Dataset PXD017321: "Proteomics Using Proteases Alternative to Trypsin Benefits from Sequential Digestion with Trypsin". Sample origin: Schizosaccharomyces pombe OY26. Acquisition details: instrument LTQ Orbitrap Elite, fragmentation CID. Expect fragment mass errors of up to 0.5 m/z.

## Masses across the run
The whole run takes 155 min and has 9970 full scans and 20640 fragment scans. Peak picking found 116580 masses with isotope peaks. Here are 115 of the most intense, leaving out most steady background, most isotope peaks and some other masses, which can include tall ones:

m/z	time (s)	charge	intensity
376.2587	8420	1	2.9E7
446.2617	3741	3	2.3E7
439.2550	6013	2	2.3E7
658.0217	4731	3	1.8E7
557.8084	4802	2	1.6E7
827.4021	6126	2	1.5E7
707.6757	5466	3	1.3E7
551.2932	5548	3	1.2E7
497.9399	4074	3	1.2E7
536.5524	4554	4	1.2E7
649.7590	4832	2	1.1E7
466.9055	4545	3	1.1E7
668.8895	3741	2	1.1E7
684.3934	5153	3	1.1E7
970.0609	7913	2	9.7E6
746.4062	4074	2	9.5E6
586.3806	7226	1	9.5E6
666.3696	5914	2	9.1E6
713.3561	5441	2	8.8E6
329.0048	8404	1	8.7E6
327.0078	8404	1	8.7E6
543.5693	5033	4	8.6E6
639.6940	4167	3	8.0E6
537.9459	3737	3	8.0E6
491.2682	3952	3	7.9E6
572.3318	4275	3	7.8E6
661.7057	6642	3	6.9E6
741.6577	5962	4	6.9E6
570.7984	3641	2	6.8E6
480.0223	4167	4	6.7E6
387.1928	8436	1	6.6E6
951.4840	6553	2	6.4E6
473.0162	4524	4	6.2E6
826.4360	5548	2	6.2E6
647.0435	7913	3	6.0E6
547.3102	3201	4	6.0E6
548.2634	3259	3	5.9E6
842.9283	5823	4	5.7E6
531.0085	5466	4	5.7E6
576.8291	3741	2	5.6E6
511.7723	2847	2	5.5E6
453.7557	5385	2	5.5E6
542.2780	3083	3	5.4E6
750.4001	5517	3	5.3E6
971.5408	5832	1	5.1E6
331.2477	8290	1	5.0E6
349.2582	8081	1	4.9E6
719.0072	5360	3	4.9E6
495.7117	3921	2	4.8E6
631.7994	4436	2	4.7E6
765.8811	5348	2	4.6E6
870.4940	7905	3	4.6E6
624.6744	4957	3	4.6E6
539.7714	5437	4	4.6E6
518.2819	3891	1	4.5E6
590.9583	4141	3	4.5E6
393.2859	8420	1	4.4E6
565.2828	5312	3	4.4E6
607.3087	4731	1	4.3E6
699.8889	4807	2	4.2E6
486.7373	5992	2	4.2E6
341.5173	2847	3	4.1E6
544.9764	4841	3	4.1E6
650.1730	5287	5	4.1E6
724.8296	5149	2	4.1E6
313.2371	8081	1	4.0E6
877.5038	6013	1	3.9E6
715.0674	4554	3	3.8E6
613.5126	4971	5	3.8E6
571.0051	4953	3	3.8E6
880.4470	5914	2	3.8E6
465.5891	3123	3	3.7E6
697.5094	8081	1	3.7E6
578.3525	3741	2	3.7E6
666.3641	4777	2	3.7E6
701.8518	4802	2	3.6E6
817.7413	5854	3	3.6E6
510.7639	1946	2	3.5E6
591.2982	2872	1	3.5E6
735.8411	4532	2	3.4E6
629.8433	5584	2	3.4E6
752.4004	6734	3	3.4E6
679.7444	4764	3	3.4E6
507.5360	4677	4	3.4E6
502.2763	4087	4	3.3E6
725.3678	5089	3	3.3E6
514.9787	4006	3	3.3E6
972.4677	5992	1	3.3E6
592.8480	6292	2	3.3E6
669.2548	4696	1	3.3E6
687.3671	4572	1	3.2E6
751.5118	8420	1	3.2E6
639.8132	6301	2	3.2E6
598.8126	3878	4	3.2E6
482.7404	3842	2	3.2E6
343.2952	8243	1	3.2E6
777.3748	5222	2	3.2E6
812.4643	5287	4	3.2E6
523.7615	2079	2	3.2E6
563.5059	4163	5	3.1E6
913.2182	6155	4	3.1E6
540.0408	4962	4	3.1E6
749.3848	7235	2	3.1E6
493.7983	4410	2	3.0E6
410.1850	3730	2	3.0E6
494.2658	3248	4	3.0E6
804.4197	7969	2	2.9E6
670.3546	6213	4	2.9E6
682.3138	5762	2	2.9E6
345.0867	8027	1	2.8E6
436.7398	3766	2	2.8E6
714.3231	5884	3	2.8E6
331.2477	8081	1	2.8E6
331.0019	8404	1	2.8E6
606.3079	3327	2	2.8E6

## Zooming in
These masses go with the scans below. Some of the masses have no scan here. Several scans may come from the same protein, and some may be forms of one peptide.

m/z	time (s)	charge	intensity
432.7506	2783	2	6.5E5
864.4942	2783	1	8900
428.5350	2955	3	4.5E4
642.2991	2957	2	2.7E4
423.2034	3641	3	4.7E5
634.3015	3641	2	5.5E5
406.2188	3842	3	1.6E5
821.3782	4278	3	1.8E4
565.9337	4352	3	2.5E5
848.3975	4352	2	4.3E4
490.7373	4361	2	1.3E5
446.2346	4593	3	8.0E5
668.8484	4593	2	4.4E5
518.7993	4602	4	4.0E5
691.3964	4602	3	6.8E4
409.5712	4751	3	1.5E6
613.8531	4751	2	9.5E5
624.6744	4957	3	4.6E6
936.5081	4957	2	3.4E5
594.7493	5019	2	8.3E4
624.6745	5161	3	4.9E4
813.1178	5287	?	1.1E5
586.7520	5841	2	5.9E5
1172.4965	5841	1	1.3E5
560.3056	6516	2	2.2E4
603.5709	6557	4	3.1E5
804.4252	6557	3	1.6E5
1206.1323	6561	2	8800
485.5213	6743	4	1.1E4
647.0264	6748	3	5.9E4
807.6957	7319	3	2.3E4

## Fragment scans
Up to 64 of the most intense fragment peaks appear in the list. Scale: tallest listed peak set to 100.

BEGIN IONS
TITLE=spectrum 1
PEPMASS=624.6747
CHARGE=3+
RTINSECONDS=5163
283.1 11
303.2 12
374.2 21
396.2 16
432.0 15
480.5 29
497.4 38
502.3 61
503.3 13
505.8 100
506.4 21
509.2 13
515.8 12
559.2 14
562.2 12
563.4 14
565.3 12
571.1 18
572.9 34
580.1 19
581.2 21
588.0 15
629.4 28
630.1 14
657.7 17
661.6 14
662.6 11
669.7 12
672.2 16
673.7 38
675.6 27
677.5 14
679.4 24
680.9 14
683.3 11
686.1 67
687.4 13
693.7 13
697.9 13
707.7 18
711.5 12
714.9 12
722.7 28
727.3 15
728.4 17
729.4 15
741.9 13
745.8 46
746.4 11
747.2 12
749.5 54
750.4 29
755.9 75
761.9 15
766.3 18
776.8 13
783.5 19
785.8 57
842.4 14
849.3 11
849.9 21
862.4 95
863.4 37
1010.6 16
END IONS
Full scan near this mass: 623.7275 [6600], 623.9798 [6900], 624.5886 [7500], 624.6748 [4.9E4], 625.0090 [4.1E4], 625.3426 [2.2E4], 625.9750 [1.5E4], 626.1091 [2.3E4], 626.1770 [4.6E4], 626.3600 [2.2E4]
Ion assignments:
| m/z | ion |
|---|---|
| 303.2 | y2 +QR |
| 374.2 | y3 +A |
| 502.3 | y4 +Q |
| 728.4 | y6 +LL |
| 842.4 | y7 +N |
| 1010.6 | y9 +PA |
| 505.8 | y9++ |
| 749.5 | b7 |
| 862.4 | b8 +L |
| 432.0 | b8++ |
| 480.5 | b9++ +P |
| 515.8 | b10++ +A |
| 572.9 | b11++ +N |
| 629.4 | b12++ +L |
| 686.1 | b13++ +L |
| 785.8 | b15++ +QA |
| 562.2 | b5-NH3 or y10++ |
| 503.3 | y4 iso1 |
| 750.4 | b7 iso1 |
| 863.4 | b8 iso1 |
Possible peptides: {"DGYRSAVLPANLLQAQR": "99%"}
Source protein: 6-phosphogluconate dehydrogenase, decarboxylating (SPBC660.16, P78812)

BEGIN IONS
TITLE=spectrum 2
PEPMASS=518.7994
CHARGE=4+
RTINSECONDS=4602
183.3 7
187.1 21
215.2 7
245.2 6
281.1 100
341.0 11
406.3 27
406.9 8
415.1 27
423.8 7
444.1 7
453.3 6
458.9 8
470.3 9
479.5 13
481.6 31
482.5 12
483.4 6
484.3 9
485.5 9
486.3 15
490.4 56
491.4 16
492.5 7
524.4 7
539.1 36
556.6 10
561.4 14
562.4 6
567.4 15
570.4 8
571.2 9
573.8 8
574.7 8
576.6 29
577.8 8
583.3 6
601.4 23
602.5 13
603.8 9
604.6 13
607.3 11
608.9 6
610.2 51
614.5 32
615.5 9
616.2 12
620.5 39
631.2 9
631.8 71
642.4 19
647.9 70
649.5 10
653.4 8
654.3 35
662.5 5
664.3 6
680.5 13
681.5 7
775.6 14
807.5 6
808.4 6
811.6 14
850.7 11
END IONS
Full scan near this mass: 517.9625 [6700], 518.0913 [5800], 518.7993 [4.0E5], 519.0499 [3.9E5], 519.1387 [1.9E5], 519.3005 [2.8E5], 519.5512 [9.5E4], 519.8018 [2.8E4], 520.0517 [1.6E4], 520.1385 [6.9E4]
Ion assignments:
| m/z | ion |
|---|---|
| 245.2 | y2 +IL |
| 601.4 | y5 +VEK |
| 811.6 | y7 +PL |
| 406.3 | y7++ |
| 556.6 | y10++ +DGK |
| 649.5 | y12++ +AD |
| 620.5 | y16+++ |
| 653.4 | y17+++ +V |
| 215.2 | b2 +DV |
| 484.3 | b4 +LR |
| 775.6 | b6 +YK |
| 423.8 | b7++ +A |
| 481.6 | b8++ +D |
| 539.1 | b9++ +D |
| 631.8 | b11++ +GK |
| 850.7 | b15++ |
| 610.2 | b16+++ +K |
| 647.9 | b17+++ +I |
| 187.1 | a2 or y3++ |
| 567.4 | b10++ or b15+++ |
Possible peptides: {"DVLRYKADDGKPLVEKIL": "99%"}
Source protein: 6-phosphogluconate dehydrogenase, decarboxylating (SPBC660.16, P78812)

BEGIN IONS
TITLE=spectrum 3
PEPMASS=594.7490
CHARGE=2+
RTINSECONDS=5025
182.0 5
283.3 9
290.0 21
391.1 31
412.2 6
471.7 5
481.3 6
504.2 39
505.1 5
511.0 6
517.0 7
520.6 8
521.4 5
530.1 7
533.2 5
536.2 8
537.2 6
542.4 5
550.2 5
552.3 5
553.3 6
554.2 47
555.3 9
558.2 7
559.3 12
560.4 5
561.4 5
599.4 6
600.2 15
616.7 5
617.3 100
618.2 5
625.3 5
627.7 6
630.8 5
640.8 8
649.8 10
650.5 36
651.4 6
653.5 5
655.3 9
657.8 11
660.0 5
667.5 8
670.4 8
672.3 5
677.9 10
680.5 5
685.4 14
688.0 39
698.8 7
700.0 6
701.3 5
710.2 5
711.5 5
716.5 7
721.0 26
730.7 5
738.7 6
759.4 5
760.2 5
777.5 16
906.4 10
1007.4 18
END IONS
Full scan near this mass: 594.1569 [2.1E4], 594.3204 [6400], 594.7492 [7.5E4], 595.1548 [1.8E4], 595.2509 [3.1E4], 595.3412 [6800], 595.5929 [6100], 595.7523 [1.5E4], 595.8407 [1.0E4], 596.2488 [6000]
Ion assignments:
| m/z | ion |
|---|---|
| 283.3 | y2 +TY |
| 412.2 | y3 +E |
| 685.4 | y5 +IC(+57.02) |
| 391.1 | b3 +DM(+15.99)Q |
| 504.2 | b4 +L |
| 617.3 | b5 +I |
| 777.5 | b6 +C(+57.02) |
| 906.4 | b7 +E |
| 1007.4 | b8 +T |
| 599.4 | b5-H2O |
| 600.2 | b5-NH3 |
| 759.4 | b6-H2O |
| 505.1 | b4 iso1 |
| 618.2 | b5 iso1 |
Possible peptides: {"DM(+15.99)QLIC(+57.02)ETY": "99%"}
Source protein: 6-phosphogluconate dehydrogenase, decarboxylating (SPBC660.16, P78812)

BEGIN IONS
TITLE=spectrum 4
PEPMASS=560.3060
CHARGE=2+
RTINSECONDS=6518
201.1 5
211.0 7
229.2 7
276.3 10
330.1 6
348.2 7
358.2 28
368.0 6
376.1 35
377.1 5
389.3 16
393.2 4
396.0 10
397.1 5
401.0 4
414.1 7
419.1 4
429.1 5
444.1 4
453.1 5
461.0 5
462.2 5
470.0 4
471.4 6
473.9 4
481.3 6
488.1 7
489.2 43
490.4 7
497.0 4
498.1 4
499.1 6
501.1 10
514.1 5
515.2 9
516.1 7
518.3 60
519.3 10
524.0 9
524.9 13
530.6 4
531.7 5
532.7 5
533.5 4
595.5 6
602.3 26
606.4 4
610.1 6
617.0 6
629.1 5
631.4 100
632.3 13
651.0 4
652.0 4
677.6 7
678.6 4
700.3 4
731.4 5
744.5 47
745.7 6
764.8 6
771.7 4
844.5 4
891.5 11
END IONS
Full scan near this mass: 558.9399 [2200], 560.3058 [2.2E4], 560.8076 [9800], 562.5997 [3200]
Ion assignments:
| m/z | ion |
|---|---|
| 276.3 | y2 +TR |
| 389.3 | y3 +I |
| 518.3 | y4 +E |
| 631.4 | y5 +I |
| 744.5 | y6 +L |
| 891.5 | y7 +F |
| 229.2 | b2 +(+26.02)-DS |
| 376.1 | b3 +F |
| 489.2 | b4 +L |
| 602.3 | b5 +I |
| 731.4 | b6 +E |
| 844.5 | b7 +I |
| 211.0 | b2-H2O |
| 358.2 | b3-H2O |
| 201.1 | a2 |
| 348.2 | a3 |
| 377.1 | b3 iso1 |
| 490.4 | b4 iso1 |
| 519.3 | y4 iso1 |
| 632.3 | y5 iso1 |
| 745.7 | y6 iso1 |
Possible peptides: {"(+26.02)-DSFLIEITR": "85%", "anything else": "15%"}
Source protein: 6-phosphogluconate dehydrogenase, decarboxylating (SPBC660.16, P78812)

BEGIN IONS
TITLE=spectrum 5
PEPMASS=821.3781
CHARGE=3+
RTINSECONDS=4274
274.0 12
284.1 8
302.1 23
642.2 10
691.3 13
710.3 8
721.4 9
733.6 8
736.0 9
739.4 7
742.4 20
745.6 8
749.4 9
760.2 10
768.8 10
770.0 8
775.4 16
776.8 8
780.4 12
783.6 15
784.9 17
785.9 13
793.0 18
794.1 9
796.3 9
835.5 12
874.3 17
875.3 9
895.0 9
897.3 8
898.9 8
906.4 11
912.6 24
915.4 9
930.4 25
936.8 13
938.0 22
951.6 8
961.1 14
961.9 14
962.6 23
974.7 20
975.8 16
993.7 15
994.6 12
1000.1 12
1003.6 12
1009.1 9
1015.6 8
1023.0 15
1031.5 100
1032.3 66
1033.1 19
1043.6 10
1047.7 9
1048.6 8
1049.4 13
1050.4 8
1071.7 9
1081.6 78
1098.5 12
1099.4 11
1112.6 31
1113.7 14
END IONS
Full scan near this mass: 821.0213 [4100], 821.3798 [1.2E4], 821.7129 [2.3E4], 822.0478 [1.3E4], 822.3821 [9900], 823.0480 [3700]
Ion assignments:
| m/z | ion |
|---|---|
| 874.3 | y16++ |
| 1031.5 | y19++ +GEQ |
| 302.1 | b2 +DW |
| 1112.6 | b20++ |
| 284.1 | b2-H2O |
Possible peptides: {"DWVGEQGAGHYVKM(+15.99)VHNGIEYG": "90%"}
Source protein: 6-phosphogluconate dehydrogenase, decarboxylating (SPBC660.16, P78812)

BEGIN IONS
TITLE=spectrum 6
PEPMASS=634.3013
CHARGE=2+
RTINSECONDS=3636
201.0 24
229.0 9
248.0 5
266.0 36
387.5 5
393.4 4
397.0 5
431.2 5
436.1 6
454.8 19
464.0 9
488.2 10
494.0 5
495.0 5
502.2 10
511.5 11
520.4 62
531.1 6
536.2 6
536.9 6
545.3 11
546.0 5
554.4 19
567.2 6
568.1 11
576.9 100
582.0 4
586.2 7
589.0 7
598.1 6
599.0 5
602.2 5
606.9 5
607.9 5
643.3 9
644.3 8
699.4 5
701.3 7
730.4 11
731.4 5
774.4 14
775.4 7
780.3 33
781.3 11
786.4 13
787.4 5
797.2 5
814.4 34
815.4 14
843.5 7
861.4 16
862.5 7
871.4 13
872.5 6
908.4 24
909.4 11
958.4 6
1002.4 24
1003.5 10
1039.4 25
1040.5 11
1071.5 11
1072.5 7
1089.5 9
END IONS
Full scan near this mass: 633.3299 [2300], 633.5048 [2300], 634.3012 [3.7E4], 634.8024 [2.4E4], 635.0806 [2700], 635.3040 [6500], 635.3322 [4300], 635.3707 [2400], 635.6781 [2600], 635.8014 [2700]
Ion assignments:
| m/z | ion |
|---|---|
| 266.0 | y2 +SC(+57.02) |
| 397.0 | y3 +M |
| 567.2 | y5 +LG |
| 780.3 | y7 +RG |
| 908.4 | y8 +K |
| 454.8 | y8++ |
| 1039.4 | y9 +M |
| 520.4 | y9++ |
| 576.9 | y10++ +I |
| 229.0 | b2 +DI |
| 488.2 | b4 +MK |
| 644.3 | b5 +R |
| 701.3 | b6 +G |
| 814.4 | b7 +L |
| 871.4 | b8 +G |
| 1002.4 | b9 +M |
| 1089.5 | b10 +S |
| 545.3 | b10++ |
| 248.0 | y2-H2O |
| 436.1 | y4-H2O |
| 1071.5 | b10-H2O |
| 201.0 | a2 |
| 786.4 | a7 |
| 843.5 | a8 |
| 781.3 | y7 iso1 |
| 815.4 | b7 iso1 |
| 872.5 | b8 iso1 |
| 909.4 | y8 iso1 |
| 1003.5 | b9 iso1 |
| 1040.5 | y9 iso1 |
Possible peptides: {"DIMKRGLGMSC(+57.02)": "99%"}
Source protein: 6-phosphogluconate dehydrogenase, decarboxylating (SPBC660.16, P78812)

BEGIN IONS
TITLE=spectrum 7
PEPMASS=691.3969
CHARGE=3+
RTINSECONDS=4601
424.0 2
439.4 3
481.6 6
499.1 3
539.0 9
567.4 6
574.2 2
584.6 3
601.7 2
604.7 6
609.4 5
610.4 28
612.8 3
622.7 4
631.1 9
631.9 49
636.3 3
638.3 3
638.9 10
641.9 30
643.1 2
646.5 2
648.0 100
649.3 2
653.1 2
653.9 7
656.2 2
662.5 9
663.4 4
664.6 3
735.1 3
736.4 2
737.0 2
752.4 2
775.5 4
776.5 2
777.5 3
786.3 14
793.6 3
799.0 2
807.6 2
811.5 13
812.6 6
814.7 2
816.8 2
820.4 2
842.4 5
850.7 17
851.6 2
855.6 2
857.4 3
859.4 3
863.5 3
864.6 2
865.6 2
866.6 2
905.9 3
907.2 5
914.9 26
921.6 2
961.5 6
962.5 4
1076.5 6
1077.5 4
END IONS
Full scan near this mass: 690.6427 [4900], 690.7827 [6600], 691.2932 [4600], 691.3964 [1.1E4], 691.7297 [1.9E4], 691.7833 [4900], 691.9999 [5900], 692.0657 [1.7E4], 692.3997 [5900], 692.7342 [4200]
The same neutral mass as scan 2, in a different charge state and at about the same time. Shared peaks include scan 2's b6, b9++, b15++, b16+++, b17+++ and y7.
Ion assignments:
| m/z | ion |
|---|---|
| 811.5 | y7 |
| 775.5 | b6 |
| 961.5 | b8 +AD |
| 1076.5 | b9 +D |
| 539.0 | b9++ |
| 631.1 | b11++ +GK |
| 850.7 | b15++ |
| 914.9 | b16++ +K |
| 610.4 | b16+++ |
| 648.0 | b17+++ +I |
| 786.3 | b14++ or y14-H2O++ |
| 776.5 | b6 iso1 |
| 812.6 | y7 iso1 |
| 962.5 | b8 iso1 |
| 1077.5 | b9 iso1 |
Possible peptides: {"DVLRYKADDGKPLVEKIL": "99%"}
Source protein: 6-phosphogluconate dehydrogenase, decarboxylating (SPBC660.16, P78812)

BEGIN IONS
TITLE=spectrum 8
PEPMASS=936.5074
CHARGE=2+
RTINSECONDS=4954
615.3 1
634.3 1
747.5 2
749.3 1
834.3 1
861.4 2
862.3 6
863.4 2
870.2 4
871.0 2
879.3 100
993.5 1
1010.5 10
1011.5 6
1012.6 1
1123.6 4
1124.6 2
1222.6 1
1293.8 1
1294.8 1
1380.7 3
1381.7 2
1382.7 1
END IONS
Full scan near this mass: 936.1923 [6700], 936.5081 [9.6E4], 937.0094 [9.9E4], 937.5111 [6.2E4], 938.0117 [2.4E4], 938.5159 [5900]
Same neutral mass as scan 1, in a different charge state, but 3 min earlier. The peaks in common include scan 1's b7, b8 and y9.
Ion assignments:
| m/z | ion |
|---|---|
| 615.3 | y5 |
| 1010.5 | y9 |
| 1123.6 | y10 +L |
| 1380.7 | y13 +SAV |
| 879.3 | y16++ +GYR |
| 749.3 | b7 |
| 862.3 | b8 +L |
| 863.4 | b8 iso1 |
| 1011.5 | y9 iso1 |
| 1124.6 | y10 iso1 |
| 1381.7 | y13 iso1 |
Possible peptides: {"DGYRSAVLPANLLQAQR": "90%"}
Source protein: 6-phosphogluconate dehydrogenase, decarboxylating (SPBC660.16, P78812)

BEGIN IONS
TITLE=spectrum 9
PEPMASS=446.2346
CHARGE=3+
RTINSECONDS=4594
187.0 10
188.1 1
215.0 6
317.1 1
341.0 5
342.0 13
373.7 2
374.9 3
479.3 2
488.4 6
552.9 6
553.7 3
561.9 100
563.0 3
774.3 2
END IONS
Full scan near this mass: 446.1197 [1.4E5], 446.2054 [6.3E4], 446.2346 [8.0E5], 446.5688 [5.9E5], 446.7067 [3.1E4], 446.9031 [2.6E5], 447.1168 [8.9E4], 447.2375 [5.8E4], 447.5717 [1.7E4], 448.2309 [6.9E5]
Ion assignments:
| m/z | ion |
|---|---|
| 317.1 | y3 +GKL |
| 488.4 | y8++ |
| 561.9 | y9++ +F |
| 374.9 | y9+++ |
| 215.0 | b2 +DV |
| 479.3 | y8-H2O++ |
| 552.9 | y9-H2O++ |
| 187.0 | a2 |
Possible peptides: {"DVFEKWNTGKL": "90%"}
Source protein: 6-phosphogluconate dehydrogenase, decarboxylating (SPBC660.16, P78812)

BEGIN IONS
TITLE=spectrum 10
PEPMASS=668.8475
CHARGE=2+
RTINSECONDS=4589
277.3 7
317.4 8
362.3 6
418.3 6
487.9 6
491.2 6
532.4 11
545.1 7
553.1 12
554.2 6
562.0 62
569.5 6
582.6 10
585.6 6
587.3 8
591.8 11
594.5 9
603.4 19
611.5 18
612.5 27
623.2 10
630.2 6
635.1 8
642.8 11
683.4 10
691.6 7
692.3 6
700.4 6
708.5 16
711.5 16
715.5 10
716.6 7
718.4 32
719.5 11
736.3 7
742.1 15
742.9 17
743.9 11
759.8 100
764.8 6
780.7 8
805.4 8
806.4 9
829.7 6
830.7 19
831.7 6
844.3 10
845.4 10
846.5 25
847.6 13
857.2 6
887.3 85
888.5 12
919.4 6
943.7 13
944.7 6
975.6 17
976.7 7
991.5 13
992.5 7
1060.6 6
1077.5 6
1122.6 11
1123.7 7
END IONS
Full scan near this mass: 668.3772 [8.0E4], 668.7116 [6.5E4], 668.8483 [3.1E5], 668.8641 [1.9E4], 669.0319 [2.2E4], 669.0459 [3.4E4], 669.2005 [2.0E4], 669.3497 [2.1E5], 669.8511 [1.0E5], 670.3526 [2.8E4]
Ion assignments:
| m/z | ion |
|---|---|
| 317.4 | y3 +GKL |
| 418.3 | y4 +T |
| 532.4 | y5 +N |
| 718.4 | y6 +W |
| 846.5 | y7 +K |
| 975.6 | y8 +E |
| 1122.6 | y9 +F |
| 562.0 | y9++ |
| 611.5 | y10++ +V |
| 362.3 | b3 +DVF |
| 491.2 | b4 +E |
| 805.4 | b6 +KW |
| 919.4 | b7 +N |
| 1077.5 | b9 +TG |
| 603.4 | b10++ +K |
| 700.4 | y6-H2O |
| 1060.6 | b9-NH3 |
| 719.5 | y6 iso1 |
| 847.6 | y7 iso1 |
| 976.7 | y8 iso1 |
| 1123.7 | y9 iso1 |
Possible peptides: {"DVFEKWNTGKL": "99%"}
Source protein: 6-phosphogluconate dehydrogenase, decarboxylating (SPBC660.16, P78812)

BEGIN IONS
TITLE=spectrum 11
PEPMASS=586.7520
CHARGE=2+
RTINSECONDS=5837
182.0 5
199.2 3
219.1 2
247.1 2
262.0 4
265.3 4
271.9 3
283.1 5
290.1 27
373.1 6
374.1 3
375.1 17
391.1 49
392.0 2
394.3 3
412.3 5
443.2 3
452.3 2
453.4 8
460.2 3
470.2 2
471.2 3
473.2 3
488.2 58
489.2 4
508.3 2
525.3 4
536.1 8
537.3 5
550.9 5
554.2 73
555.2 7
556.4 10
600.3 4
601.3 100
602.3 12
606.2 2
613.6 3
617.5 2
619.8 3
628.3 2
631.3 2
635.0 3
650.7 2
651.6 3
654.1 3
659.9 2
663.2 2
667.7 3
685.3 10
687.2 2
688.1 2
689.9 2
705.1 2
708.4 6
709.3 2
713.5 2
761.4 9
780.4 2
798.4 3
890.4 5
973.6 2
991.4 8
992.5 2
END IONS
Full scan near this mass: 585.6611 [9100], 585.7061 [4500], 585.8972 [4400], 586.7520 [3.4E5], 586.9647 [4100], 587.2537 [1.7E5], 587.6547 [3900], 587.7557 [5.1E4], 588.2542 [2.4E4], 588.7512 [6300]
Compared with scan 3, this peptide measures about 15.99 Da lighter. Recurring here: that scan's y2, y3 and y5. Shifted by that mass: that scan's b3 to 375.1, b4 to 488.2, b5 to 601.3, b6 to 761.4, b7 to 890.4.
Ion assignments:
| m/z | ion |
|---|---|
| 182.0 | y1 +Y |
| 283.1 | y2 +T |
| 412.3 | y3 +E |
| 685.3 | y5 +IC(+57.02) |
| 798.4 | y6 +L |
| 247.1 | b2 +DM |
| 375.1 | b3 +Q |
| 488.2 | b4 +L |
| 601.3 | b5 +I |
| 761.4 | b6 +C(+57.02) |
| 890.4 | b7 +E |
| 991.4 | b8 +T |
| 554.2 | y4-H2O |
| 780.4 | y6-H2O |
| 470.2 | b4-H2O |
| 471.2 | b4-NH3 |
| 460.2 | a4 |
| 489.2 | b4 iso1 |
| 555.2 | y4-H2O iso1 |
| 602.3 | b5 iso1 |
| 992.5 | b8 iso1 |
Possible peptides: {"DMQLIC(+57.02)ETY": "99%"}
Source protein: 6-phosphogluconate dehydrogenase, decarboxylating (SPBC660.16, P78812)

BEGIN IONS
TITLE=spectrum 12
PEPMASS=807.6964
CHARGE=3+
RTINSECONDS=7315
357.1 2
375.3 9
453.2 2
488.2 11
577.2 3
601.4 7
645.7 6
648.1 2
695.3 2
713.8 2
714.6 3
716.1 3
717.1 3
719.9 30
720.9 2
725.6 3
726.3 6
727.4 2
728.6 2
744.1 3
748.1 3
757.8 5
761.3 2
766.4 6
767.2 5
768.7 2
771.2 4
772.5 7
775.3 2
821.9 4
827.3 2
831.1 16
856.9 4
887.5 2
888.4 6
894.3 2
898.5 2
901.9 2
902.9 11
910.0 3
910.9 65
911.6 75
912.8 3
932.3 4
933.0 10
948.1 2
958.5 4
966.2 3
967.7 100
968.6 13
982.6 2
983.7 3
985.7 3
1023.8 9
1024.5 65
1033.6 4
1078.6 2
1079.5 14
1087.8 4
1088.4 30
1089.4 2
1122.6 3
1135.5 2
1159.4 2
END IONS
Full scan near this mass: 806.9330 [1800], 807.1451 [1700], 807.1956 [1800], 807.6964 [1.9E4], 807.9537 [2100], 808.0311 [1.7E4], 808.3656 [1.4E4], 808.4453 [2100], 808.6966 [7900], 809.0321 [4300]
Relative to scan 11, the neutral mass is about 1248.58 Da heavier. Recurring here: that scan's b3, b4 and b5.
Ion assignments:
| m/z | ion |
|---|---|
| 716.1 | y12++ |
| 766.4 | y13++ +T |
| 831.1 | y14++ +E |
| 910.9 | y15++ +C(+57.02) |
| 967.7 | y16++ +I |
| 1023.8 | y17++ +L |
| 1088.4 | y18++ +Q |
| 375.3 | b3 +DMQ |
| 488.2 | b4 +L |
| 601.4 | b5 +I |
| 1078.6 | b18++ |
Possible peptides: {"DMQLIC(+57.02)ETYDIMKRGLGMSC(+57.02)": "90%"}
Source protein: 6-phosphogluconate dehydrogenase, decarboxylating (SPBC660.16, P78812)

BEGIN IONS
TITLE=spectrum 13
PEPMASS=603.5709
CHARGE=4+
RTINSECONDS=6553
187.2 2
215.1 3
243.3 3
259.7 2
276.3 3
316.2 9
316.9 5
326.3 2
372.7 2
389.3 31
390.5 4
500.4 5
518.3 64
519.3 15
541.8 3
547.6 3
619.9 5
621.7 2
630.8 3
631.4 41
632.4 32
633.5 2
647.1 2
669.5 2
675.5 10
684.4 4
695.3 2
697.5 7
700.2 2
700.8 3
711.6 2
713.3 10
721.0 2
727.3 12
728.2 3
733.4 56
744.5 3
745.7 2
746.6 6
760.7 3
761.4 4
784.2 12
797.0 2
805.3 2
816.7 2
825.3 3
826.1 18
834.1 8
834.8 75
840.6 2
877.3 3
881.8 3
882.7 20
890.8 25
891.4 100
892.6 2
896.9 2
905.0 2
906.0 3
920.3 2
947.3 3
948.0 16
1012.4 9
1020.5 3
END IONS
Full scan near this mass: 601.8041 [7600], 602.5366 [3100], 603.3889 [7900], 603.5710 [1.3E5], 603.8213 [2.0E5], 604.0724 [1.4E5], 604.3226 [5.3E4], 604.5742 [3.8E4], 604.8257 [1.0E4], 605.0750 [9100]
Relative to scan 4, this peptide measures about 1291.66 Da heavier. Recurring here: that scan's y2, y3, y4, y5 and y6.
Ion assignments:
| m/z | ion |
|---|---|
| 276.3 | y2 +TR |
| 389.3 | y3 +I |
| 518.3 | y4 +E |
| 631.4 | y5 +I |
| 316.2 | y5++ |
| 744.5 | y6 +L |
| 733.4 | y18+++ |
| 215.1 | b2 +DV |
| 805.3 | b6 |
| 1020.5 | b8 +NT |
| 834.8 | b14++ |
| 890.8 | b15++ +L |
| 948.0 | b16++ +I |
| 1012.4 | b17++ +E |
| 675.5 | b17+++ |
| 500.4 | y4-H2O |
| 727.3 | y18-H2O+++ or y6-NH3 |
| 390.5 | y3 iso1 |
| 519.3 | y4 iso1 |
| 745.7 | y6 iso1 |
Possible peptides: {"DVFEKWNTGKLDSFLIEITR": "99%"}
Source protein: 6-phosphogluconate dehydrogenase, decarboxylating (SPBC660.16, P78812)

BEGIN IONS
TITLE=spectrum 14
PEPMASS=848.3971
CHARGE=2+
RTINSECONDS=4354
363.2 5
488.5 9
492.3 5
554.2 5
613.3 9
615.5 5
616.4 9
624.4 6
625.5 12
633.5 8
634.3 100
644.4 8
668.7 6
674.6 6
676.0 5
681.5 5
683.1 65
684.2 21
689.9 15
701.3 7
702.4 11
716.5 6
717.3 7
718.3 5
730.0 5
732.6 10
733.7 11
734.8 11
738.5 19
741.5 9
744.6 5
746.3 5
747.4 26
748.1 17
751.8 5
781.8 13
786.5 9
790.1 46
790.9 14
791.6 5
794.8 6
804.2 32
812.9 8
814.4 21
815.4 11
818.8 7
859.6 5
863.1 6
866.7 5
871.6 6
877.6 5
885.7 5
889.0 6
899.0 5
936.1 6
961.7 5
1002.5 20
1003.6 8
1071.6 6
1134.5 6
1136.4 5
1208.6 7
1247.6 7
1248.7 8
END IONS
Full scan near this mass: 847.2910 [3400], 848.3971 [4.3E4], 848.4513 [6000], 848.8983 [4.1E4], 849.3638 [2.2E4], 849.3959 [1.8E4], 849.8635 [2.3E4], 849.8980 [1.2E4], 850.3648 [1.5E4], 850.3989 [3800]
Relative to scan 6, this peptide measures about 428.19 Da heavier. The peaks in common include that scan's b4, b5, b6, b7, b8 and b9. Shifted by that mass: that scan's y7 to 1208.6 (y11 here).
Ion assignments:
| m/z | ion |
|---|---|
| 1208.6 | y11 |
| 488.5 | b4 |
| 644.4 | b5 +R |
| 701.3 | b6 +G |
| 814.4 | b7 +L |
| 871.6 | b8 +G |
| 1002.5 | b9 +M |
| 625.5 | b11++ +SC(+57.02) |
| 683.1 | b12++ +D |
| 747.4 | b13++ +E |
| 804.2 | b14++ +I |
| 781.8 | y14-H2O++ |
| 1071.6 | b10-H2O |
| 616.4 | a5 |
| 786.5 | a7 |
| 815.4 | b7 iso1 |
| 1003.6 | b9 iso1 |
Possible peptides: {"DIMKRGLGMSC(+57.02)DEIA": "99%"}
Source protein: 6-phosphogluconate dehydrogenase, decarboxylating (SPBC660.16, P78812)

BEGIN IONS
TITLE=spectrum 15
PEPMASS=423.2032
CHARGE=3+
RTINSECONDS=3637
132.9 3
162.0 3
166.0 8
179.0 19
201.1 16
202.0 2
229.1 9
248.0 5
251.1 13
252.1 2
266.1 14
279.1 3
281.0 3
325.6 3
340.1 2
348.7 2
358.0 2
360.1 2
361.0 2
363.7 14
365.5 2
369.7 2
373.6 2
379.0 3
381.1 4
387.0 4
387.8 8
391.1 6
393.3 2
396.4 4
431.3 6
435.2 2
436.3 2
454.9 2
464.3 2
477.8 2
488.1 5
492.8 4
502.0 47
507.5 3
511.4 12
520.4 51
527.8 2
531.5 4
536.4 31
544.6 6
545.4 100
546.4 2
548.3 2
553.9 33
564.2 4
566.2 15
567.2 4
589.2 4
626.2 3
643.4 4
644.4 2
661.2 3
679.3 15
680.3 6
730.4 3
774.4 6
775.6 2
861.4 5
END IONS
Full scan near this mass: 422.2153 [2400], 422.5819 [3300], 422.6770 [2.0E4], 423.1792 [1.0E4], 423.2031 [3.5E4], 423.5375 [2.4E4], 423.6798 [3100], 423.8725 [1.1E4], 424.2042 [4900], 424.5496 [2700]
The same neutral mass as scan 6, in a different charge state and at about the same time. The peaks in common include scan 6's b2, b4, b10++, y2 and y9++.
Ion assignments:
| m/z | ion |
|---|---|
| 179.0 | y1 +C(+57.02) |
| 266.1 | y2 +S |
| 520.4 | y9++ |
| 229.1 | b2 +DI |
| 488.1 | b4 +MK |
| 502.0 | b9++ |
| 545.4 | b10++ +S |
| 248.0 | y2-H2O |
| 511.4 | y9-H2O++ |
| 536.4 | b10-H2O++ |
| 201.1 | a2 |
Possible peptides: {"DIMKRGLGMSC(+57.02)": "99%"}
Source protein: 6-phosphogluconate dehydrogenase, decarboxylating (SPBC660.16, P78812)

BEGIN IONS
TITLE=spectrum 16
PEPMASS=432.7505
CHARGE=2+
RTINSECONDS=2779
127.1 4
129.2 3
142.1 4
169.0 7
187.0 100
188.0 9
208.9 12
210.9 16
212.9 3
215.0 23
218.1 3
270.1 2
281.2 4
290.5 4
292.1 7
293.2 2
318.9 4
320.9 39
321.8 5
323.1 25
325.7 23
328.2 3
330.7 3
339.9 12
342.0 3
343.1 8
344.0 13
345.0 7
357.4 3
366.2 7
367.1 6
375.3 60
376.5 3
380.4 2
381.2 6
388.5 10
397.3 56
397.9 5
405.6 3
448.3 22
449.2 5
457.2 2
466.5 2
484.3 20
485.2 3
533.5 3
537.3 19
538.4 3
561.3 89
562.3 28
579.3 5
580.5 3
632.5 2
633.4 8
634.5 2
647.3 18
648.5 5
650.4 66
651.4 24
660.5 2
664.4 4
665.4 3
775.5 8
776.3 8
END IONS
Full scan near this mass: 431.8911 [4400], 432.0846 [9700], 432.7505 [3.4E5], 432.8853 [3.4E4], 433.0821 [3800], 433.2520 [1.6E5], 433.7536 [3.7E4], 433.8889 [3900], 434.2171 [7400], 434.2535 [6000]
Compared with scan 2, this peptide measures about 1207.68 Da lighter. Shared peaks include scan 2's b2, b4 and b6.
Ion assignments:
| m/z | ion |
|---|---|
| 218.1 | y2 +KA |
| 381.2 | y3 +Y |
| 537.3 | y4 +R |
| 650.4 | y5 +L |
| 325.7 | y5++ |
| 375.3 | y6++ +V |
| 215.0 | b2 +DV |
| 328.2 | b3 +L |
| 484.3 | b4 +R |
| 647.3 | b5 +Y |
| 775.5 | b6 +K |
| 388.5 | b6++ |
| 633.4 | y5-NH3 |
| 187.0 | a2 |
| 485.2 | b4 iso1 |
| 538.4 | y4 iso1 |
| 634.5 | y5-NH3 iso1 |
| 648.5 | b5 iso1 |
| 651.4 | y5 iso1 |
Possible peptides: {"DVLRYKA": "99%"}
Source protein: 6-phosphogluconate dehydrogenase, decarboxylating (SPBC660.16, P78812)

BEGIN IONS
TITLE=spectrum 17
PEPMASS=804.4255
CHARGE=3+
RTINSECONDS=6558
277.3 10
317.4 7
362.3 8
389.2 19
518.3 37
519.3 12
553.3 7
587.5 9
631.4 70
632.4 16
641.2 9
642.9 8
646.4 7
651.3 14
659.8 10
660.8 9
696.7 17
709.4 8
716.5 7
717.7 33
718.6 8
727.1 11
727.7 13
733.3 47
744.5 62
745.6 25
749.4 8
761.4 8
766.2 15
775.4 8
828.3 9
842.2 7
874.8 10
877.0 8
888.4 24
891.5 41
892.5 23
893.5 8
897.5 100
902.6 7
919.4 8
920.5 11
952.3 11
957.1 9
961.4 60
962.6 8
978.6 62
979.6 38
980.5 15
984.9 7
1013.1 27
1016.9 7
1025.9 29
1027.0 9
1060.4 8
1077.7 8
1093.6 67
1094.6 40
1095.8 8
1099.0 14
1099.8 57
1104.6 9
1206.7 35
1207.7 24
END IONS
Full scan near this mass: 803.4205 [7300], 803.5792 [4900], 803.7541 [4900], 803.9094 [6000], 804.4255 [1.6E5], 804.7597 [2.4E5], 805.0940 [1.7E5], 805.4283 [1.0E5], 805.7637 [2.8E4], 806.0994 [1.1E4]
Same neutral mass as scan 13, in a different charge state and at about the same time. Shared peaks include that scan's y3, y4, y5, y6 and y18+++.
Ion assignments:
| m/z | ion |
|---|---|
| 389.2 | y3 +ITR |
| 518.3 | y4 +E |
| 631.4 | y5 +I |
| 744.5 | y6 +L |
| 891.5 | y7 +F |
| 978.6 | y8 +S |
| 1093.6 | y9 +D |
| 1206.7 | y10 +L |
| 696.7 | y12++ +GK |
| 897.5 | y15++ +WNT |
| 961.4 | y16++ +K |
| 641.2 | y16+++ |
| 1025.9 | y17++ +E |
| 1099.0 | y18++ +F |
| 733.3 | y18+++ |
| 766.2 | y19+++ +V |
| 362.3 | b3 +DVF |
| 919.4 | b7 |
| 1077.7 | b9 +TG |
| 659.8 | b11++ +KL |
| 717.7 | b12++ +D |
| 761.4 | b13++ +S |
| 952.3 | y16-H2O++ |
| 1060.4 | b9-NH3 |
| 651.3 | b11-NH3++ or b11-H2O++ |
| 519.3 | y4 iso1 |
| 632.4 | y5 iso1 |
| 745.6 | y6 iso1 |
| 892.5 | y7 iso1 |
| 979.6 | y8 iso1 |
| 1094.6 | y9 iso1 |
| 1207.7 | y10 iso1 |
Possible peptides: {"DVFEKWNTGKLDSFLIEITR": "99%"}
Source protein: 6-phosphogluconate dehydrogenase, decarboxylating (SPBC660.16, P78812)

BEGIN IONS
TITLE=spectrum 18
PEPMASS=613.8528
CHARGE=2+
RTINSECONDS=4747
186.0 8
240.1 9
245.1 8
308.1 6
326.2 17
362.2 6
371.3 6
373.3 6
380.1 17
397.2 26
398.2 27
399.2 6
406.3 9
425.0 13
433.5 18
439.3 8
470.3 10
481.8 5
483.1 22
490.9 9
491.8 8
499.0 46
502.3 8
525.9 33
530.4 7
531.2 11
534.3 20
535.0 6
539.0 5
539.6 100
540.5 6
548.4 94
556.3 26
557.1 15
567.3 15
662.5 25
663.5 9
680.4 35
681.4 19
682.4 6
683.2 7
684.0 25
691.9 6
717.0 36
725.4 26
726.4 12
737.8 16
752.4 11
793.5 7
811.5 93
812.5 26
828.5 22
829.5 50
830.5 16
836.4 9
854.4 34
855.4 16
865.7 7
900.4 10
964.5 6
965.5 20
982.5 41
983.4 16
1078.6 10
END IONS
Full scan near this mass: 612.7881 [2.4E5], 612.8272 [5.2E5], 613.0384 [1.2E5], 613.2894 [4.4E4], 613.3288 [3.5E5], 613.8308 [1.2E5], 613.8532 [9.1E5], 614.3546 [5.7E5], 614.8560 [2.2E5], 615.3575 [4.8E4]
Relative to scan 2, the neutral mass is about 845.48 Da lighter. Recurring here: that scan's y2, y7, y7++ and y10++.
Ion assignments:
| m/z | ion |
|---|---|
| 245.1 | y2 +IL |
| 373.3 | y3 +K |
| 502.3 | y4 +E |
| 811.5 | y7 +PLV |
| 406.3 | y7++ |
| 470.3 | y8++ +K |
| 499.0 | y9++ +G |
| 556.3 | y10++ +D |
| 725.4 | b7 |
| 854.4 | b8 +E |
| 982.5 | b9 +K |
| 548.4 | b10++ +I |
| 793.5 | y7-H2O |
| 398.2 | b4-H2O |
| 836.4 | b8-H2O |
| 964.5 | b9-H2O |
| 965.5 | b9-NH3 |
| 1078.6 | b10-NH3 |
| 726.4 | b7 iso1 |
| 812.5 | y7 iso1 |
| 855.4 | b8 iso1 |
| 983.4 | b9 iso1 |
Possible peptides: {"DDGKPLVEKIL": "99%"}
Source protein: 6-phosphogluconate dehydrogenase, decarboxylating (SPBC660.16, P78812)

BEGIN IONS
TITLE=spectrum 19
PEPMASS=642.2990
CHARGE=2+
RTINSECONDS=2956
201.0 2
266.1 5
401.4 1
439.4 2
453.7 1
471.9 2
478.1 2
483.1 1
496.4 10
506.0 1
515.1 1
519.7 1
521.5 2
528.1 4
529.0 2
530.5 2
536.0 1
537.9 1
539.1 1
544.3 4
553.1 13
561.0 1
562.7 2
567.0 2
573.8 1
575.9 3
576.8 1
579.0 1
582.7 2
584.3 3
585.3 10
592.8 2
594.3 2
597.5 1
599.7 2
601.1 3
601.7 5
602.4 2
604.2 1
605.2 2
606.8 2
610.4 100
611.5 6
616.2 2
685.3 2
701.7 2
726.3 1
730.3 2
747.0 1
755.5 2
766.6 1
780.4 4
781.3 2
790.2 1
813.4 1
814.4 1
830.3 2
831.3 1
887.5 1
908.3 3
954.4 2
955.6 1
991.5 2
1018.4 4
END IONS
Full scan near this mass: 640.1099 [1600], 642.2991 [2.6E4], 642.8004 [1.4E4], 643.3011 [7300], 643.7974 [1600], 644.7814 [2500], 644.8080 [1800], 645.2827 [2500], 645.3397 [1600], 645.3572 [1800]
Compared with scan 6, the neutral mass is about 16.00 Da heavier. Shared peaks include scan 6's y2, y5, y7 and y8. Moved by the same mass, divided by the ion's charge: scan 6's b7 to 830.3, b9 to 1018.4, b10++ to 553.1, y9++ to 528.1, y10++ to 585.3.
Ion assignments:
| m/z | ion |
|---|---|
| 266.1 | y2 +SC(+57.02) |
| 567.0 | y5 +LGM |
| 780.4 | y7 +RG |
| 908.3 | y8 +K |
| 528.1 | y9++ +M(+15.99) |
| 585.3 | y10++ +I |
| 830.3 | b7 |
| 1018.4 | b9 +GM |
| 553.1 | b10++ +S |
| 201.0 | a2 |
| 781.3 | y7 iso1 |
| 831.3 | b7 iso1 |
Possible peptides: {"DIM(+15.99)KRGLGMSC(+57.02)": "99%"}
Source protein: 6-phosphogluconate dehydrogenase, decarboxylating (SPBC660.16, P78812)

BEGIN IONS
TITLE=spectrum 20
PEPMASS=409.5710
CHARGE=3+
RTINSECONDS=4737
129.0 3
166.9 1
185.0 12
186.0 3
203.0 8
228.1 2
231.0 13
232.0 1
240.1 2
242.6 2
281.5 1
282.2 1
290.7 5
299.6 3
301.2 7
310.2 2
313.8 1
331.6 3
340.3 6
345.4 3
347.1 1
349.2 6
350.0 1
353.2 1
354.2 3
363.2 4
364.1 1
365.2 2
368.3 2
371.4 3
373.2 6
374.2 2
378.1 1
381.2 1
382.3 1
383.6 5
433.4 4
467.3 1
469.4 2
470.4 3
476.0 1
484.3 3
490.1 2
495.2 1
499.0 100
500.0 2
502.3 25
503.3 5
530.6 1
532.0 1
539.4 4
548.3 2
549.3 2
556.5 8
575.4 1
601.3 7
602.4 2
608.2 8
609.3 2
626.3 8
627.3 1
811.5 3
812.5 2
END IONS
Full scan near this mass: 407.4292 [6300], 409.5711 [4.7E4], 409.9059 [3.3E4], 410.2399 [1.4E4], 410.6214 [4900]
The same neutral mass as scan 18, at another charge and at about the same time. Shared peaks include scan 18's b10++, y3, y4, y7, y8++, y9++ and y10++.
Ion assignments:
| m/z | ion |
|---|---|
| 373.2 | y3 +KIL |
| 502.3 | y4 +E |
| 601.3 | y5 +V |
| 301.2 | y5++ |
| 811.5 | y7 +PL |
| 470.4 | y8++ +K |
| 499.0 | y9++ +G |
| 556.5 | y10++ +D |
| 231.0 | b2 +DD |
| 626.3 | b6 |
| 363.2 | b7++ +V |
| 548.3 | b10++ +EKI |
| 484.3 | y4-H2O |
| 608.2 | b6-H2O |
| 203.0 | a2 |
| 503.3 | y4 iso1 |
| 602.4 | y5 iso1 |
| 627.3 | b6 iso1 |
| 812.5 | y7 iso1 |
Possible peptides: {"DDGKPLVEKIL": "99%"}
Source protein: 6-phosphogluconate dehydrogenase, decarboxylating (SPBC660.16, P78812)

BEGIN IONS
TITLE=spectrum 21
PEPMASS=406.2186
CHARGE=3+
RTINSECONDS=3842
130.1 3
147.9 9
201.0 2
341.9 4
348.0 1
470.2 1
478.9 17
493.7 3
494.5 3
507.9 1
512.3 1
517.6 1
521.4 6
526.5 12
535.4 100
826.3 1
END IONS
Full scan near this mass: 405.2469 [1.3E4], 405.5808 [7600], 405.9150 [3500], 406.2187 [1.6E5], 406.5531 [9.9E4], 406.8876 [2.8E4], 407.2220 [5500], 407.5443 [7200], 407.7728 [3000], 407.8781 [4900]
Ion assignments:
| m/z | ion |
|---|---|
| 147.9 | y1 +E |
| 478.9 | b8++ |
| 535.4 | b9++ +L |
| 130.1 | y1-H2O |
| 526.5 | b9-H2O++ |
Possible peptides: {"DKKQLIDDLE": "60%", "anything else": "40%"}
Source protein: 6-phosphogluconate dehydrogenase, decarboxylating (SPBC660.16, P78812), if the peptide is right

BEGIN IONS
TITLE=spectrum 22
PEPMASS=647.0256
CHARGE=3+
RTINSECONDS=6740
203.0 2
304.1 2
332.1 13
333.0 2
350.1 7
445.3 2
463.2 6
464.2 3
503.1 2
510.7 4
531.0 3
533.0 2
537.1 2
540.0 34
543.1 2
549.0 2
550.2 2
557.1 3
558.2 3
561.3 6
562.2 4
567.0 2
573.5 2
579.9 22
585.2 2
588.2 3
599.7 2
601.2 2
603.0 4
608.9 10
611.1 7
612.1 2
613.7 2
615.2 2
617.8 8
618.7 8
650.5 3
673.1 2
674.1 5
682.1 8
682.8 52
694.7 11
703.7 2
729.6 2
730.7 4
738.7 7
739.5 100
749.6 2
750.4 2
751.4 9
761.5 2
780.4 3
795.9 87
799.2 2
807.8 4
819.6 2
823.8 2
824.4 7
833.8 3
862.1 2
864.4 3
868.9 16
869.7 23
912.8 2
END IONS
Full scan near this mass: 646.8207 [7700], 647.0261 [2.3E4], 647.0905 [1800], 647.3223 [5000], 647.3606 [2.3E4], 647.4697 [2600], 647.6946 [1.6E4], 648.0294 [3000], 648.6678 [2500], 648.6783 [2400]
Ion assignments:
| m/z | ion |
|---|---|
| 650.5 | y5 |
| 749.6 | y6 +V |
| 864.4 | y7 +D |
| 682.8 | y11++ |
| 795.9 | y13++ +LI |
| 868.9 | y14++ +F |
| 579.9 | y14+++ |
| 203.0 | b2 +DS |
| 350.1 | b3 +F |
| 463.2 | b4 +L |
| 332.1 | b3-H2O |
| 445.3 | b4-H2O |
| 608.9 | y15+++ or y10-H2O++ |
Possible peptides: {"DSFLIEITRDVLRYKA": "99%"}
Source protein: 6-phosphogluconate dehydrogenase, decarboxylating (SPBC660.16, P78812)

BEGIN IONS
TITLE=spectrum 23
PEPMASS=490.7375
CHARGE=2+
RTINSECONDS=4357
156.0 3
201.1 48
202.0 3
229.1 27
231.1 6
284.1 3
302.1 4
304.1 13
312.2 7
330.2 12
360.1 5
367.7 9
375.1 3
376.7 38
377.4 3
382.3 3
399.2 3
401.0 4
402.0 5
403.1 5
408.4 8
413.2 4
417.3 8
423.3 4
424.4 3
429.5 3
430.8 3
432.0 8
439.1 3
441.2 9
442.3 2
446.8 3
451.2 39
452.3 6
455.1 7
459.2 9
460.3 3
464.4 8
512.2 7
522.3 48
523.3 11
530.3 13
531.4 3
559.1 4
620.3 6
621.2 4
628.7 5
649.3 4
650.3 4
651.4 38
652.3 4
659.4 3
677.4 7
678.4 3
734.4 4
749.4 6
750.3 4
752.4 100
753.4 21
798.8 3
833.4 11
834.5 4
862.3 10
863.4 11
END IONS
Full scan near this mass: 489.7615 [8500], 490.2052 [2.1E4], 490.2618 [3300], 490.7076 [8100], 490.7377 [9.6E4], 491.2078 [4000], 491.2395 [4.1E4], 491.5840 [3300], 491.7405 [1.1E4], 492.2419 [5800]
Ion assignments:
| m/z | ion |
|---|---|
| 304.1 | y2 +RE |
| 451.2 | y3 +F |
| 522.3 | y4 +A |
| 651.4 | y5 +E |
| 752.4 | y6 +T |
| 376.7 | y6++ |
| 229.1 | b2 +DI |
| 330.2 | b3 +T |
| 459.2 | b4 +E |
| 530.3 | b5 +A |
| 677.4 | b6 +F |
| 833.4 | b7 +R |
| 734.4 | y6-H2O |
| 367.7 | y6-H2O++ |
| 312.2 | b3-H2O |
| 441.2 | b4-H2O |
| 512.2 | b5-H2O |
| 201.1 | a2 |
| 302.1 | a3 |
| 649.3 | a6 |
| 442.3 | b4-H2O iso1 |
| 452.3 | y3 iso1 |
| 460.3 | b4 iso1 |
| 523.3 | y4 iso1 |
| 531.4 | b5 iso1 |
| 652.3 | y5 iso1 |
| 678.4 | b6 iso1 |
| 753.4 | y6 iso1 |
| 834.5 | b7 iso1 |
Possible peptides: {"DITEAFRE": "99%"}
Source protein: 6-phosphogluconate dehydrogenase, decarboxylating (SPBC660.16, P78812)

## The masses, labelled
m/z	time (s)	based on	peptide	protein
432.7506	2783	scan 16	DVLRYKA	SPBC660.16
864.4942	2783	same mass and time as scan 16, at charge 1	DVLRYKA	SPBC660.16
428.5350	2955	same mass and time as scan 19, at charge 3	DIM(+15.99)KRGLGMSC(+57.02)	SPBC660.16
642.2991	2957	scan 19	DIM(+15.99)KRGLGMSC(+57.02)	SPBC660.16
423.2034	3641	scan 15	DIMKRGLGMSC(+57.02)	SPBC660.16
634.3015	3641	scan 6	DIMKRGLGMSC(+57.02)	SPBC660.16
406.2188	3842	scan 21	DKKQLIDDLE (uncertain)	SPBC660.16, if the peptide is right
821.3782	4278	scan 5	DWVGEQGAGHYVKM(+15.99)VHNGIEYG	SPBC660.16
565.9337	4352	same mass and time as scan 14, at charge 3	DIMKRGLGMSC(+57.02)DEIA	SPBC660.16
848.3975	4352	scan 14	DIMKRGLGMSC(+57.02)DEIA	SPBC660.16
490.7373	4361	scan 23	DITEAFRE	SPBC660.16
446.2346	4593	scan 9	DVFEKWNTGKL	SPBC660.16
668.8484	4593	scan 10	DVFEKWNTGKL	SPBC660.16
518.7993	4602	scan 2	DVLRYKADDGKPLVEKIL	SPBC660.16
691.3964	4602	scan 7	DVLRYKADDGKPLVEKIL	SPBC660.16
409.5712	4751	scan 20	DDGKPLVEKIL	SPBC660.16
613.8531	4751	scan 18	DDGKPLVEKIL	SPBC660.16
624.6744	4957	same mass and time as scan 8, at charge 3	DGYRSAVLPANLLQAQR	SPBC660.16
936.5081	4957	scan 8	DGYRSAVLPANLLQAQR	SPBC660.16
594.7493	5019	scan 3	DM(+15.99)QLIC(+57.02)ETY	SPBC660.16
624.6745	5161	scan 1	DGYRSAVLPANLLQAQR	SPBC660.16
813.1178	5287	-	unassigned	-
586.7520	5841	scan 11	DMQLIC(+57.02)ETY	SPBC660.16
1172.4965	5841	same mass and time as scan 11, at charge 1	DMQLIC(+57.02)ETY	SPBC660.16
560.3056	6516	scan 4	(+26.02)-DSFLIEITR	SPBC660.16
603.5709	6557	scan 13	DVFEKWNTGKLDSFLIEITR	SPBC660.16
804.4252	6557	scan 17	DVFEKWNTGKLDSFLIEITR	SPBC660.16
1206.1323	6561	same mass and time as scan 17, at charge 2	DVFEKWNTGKLDSFLIEITR	SPBC660.16
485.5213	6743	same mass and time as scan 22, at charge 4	DSFLIEITRDVLRYKA	SPBC660.16
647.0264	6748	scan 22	DSFLIEITRDVLRYKA	SPBC660.16
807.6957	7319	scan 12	DMQLIC(+57.02)ETYDIMKRGLGMSC(+57.02)	SPBC660.16

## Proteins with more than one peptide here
- Scans 1, 2, 3, 4, 5, 6, 7, 8, 9, 10, 11, 12, 13, 14, 15, 16, 17, 18, 19, 20, 22 and 23: 14 peptides of 6-phosphogluconate dehydrogenase, decarboxylating (SPBC660.16, P78812). These scans cover residues 175-258, 377-384 and 433-449 of its 492 residues. Scan 21 may belong here too.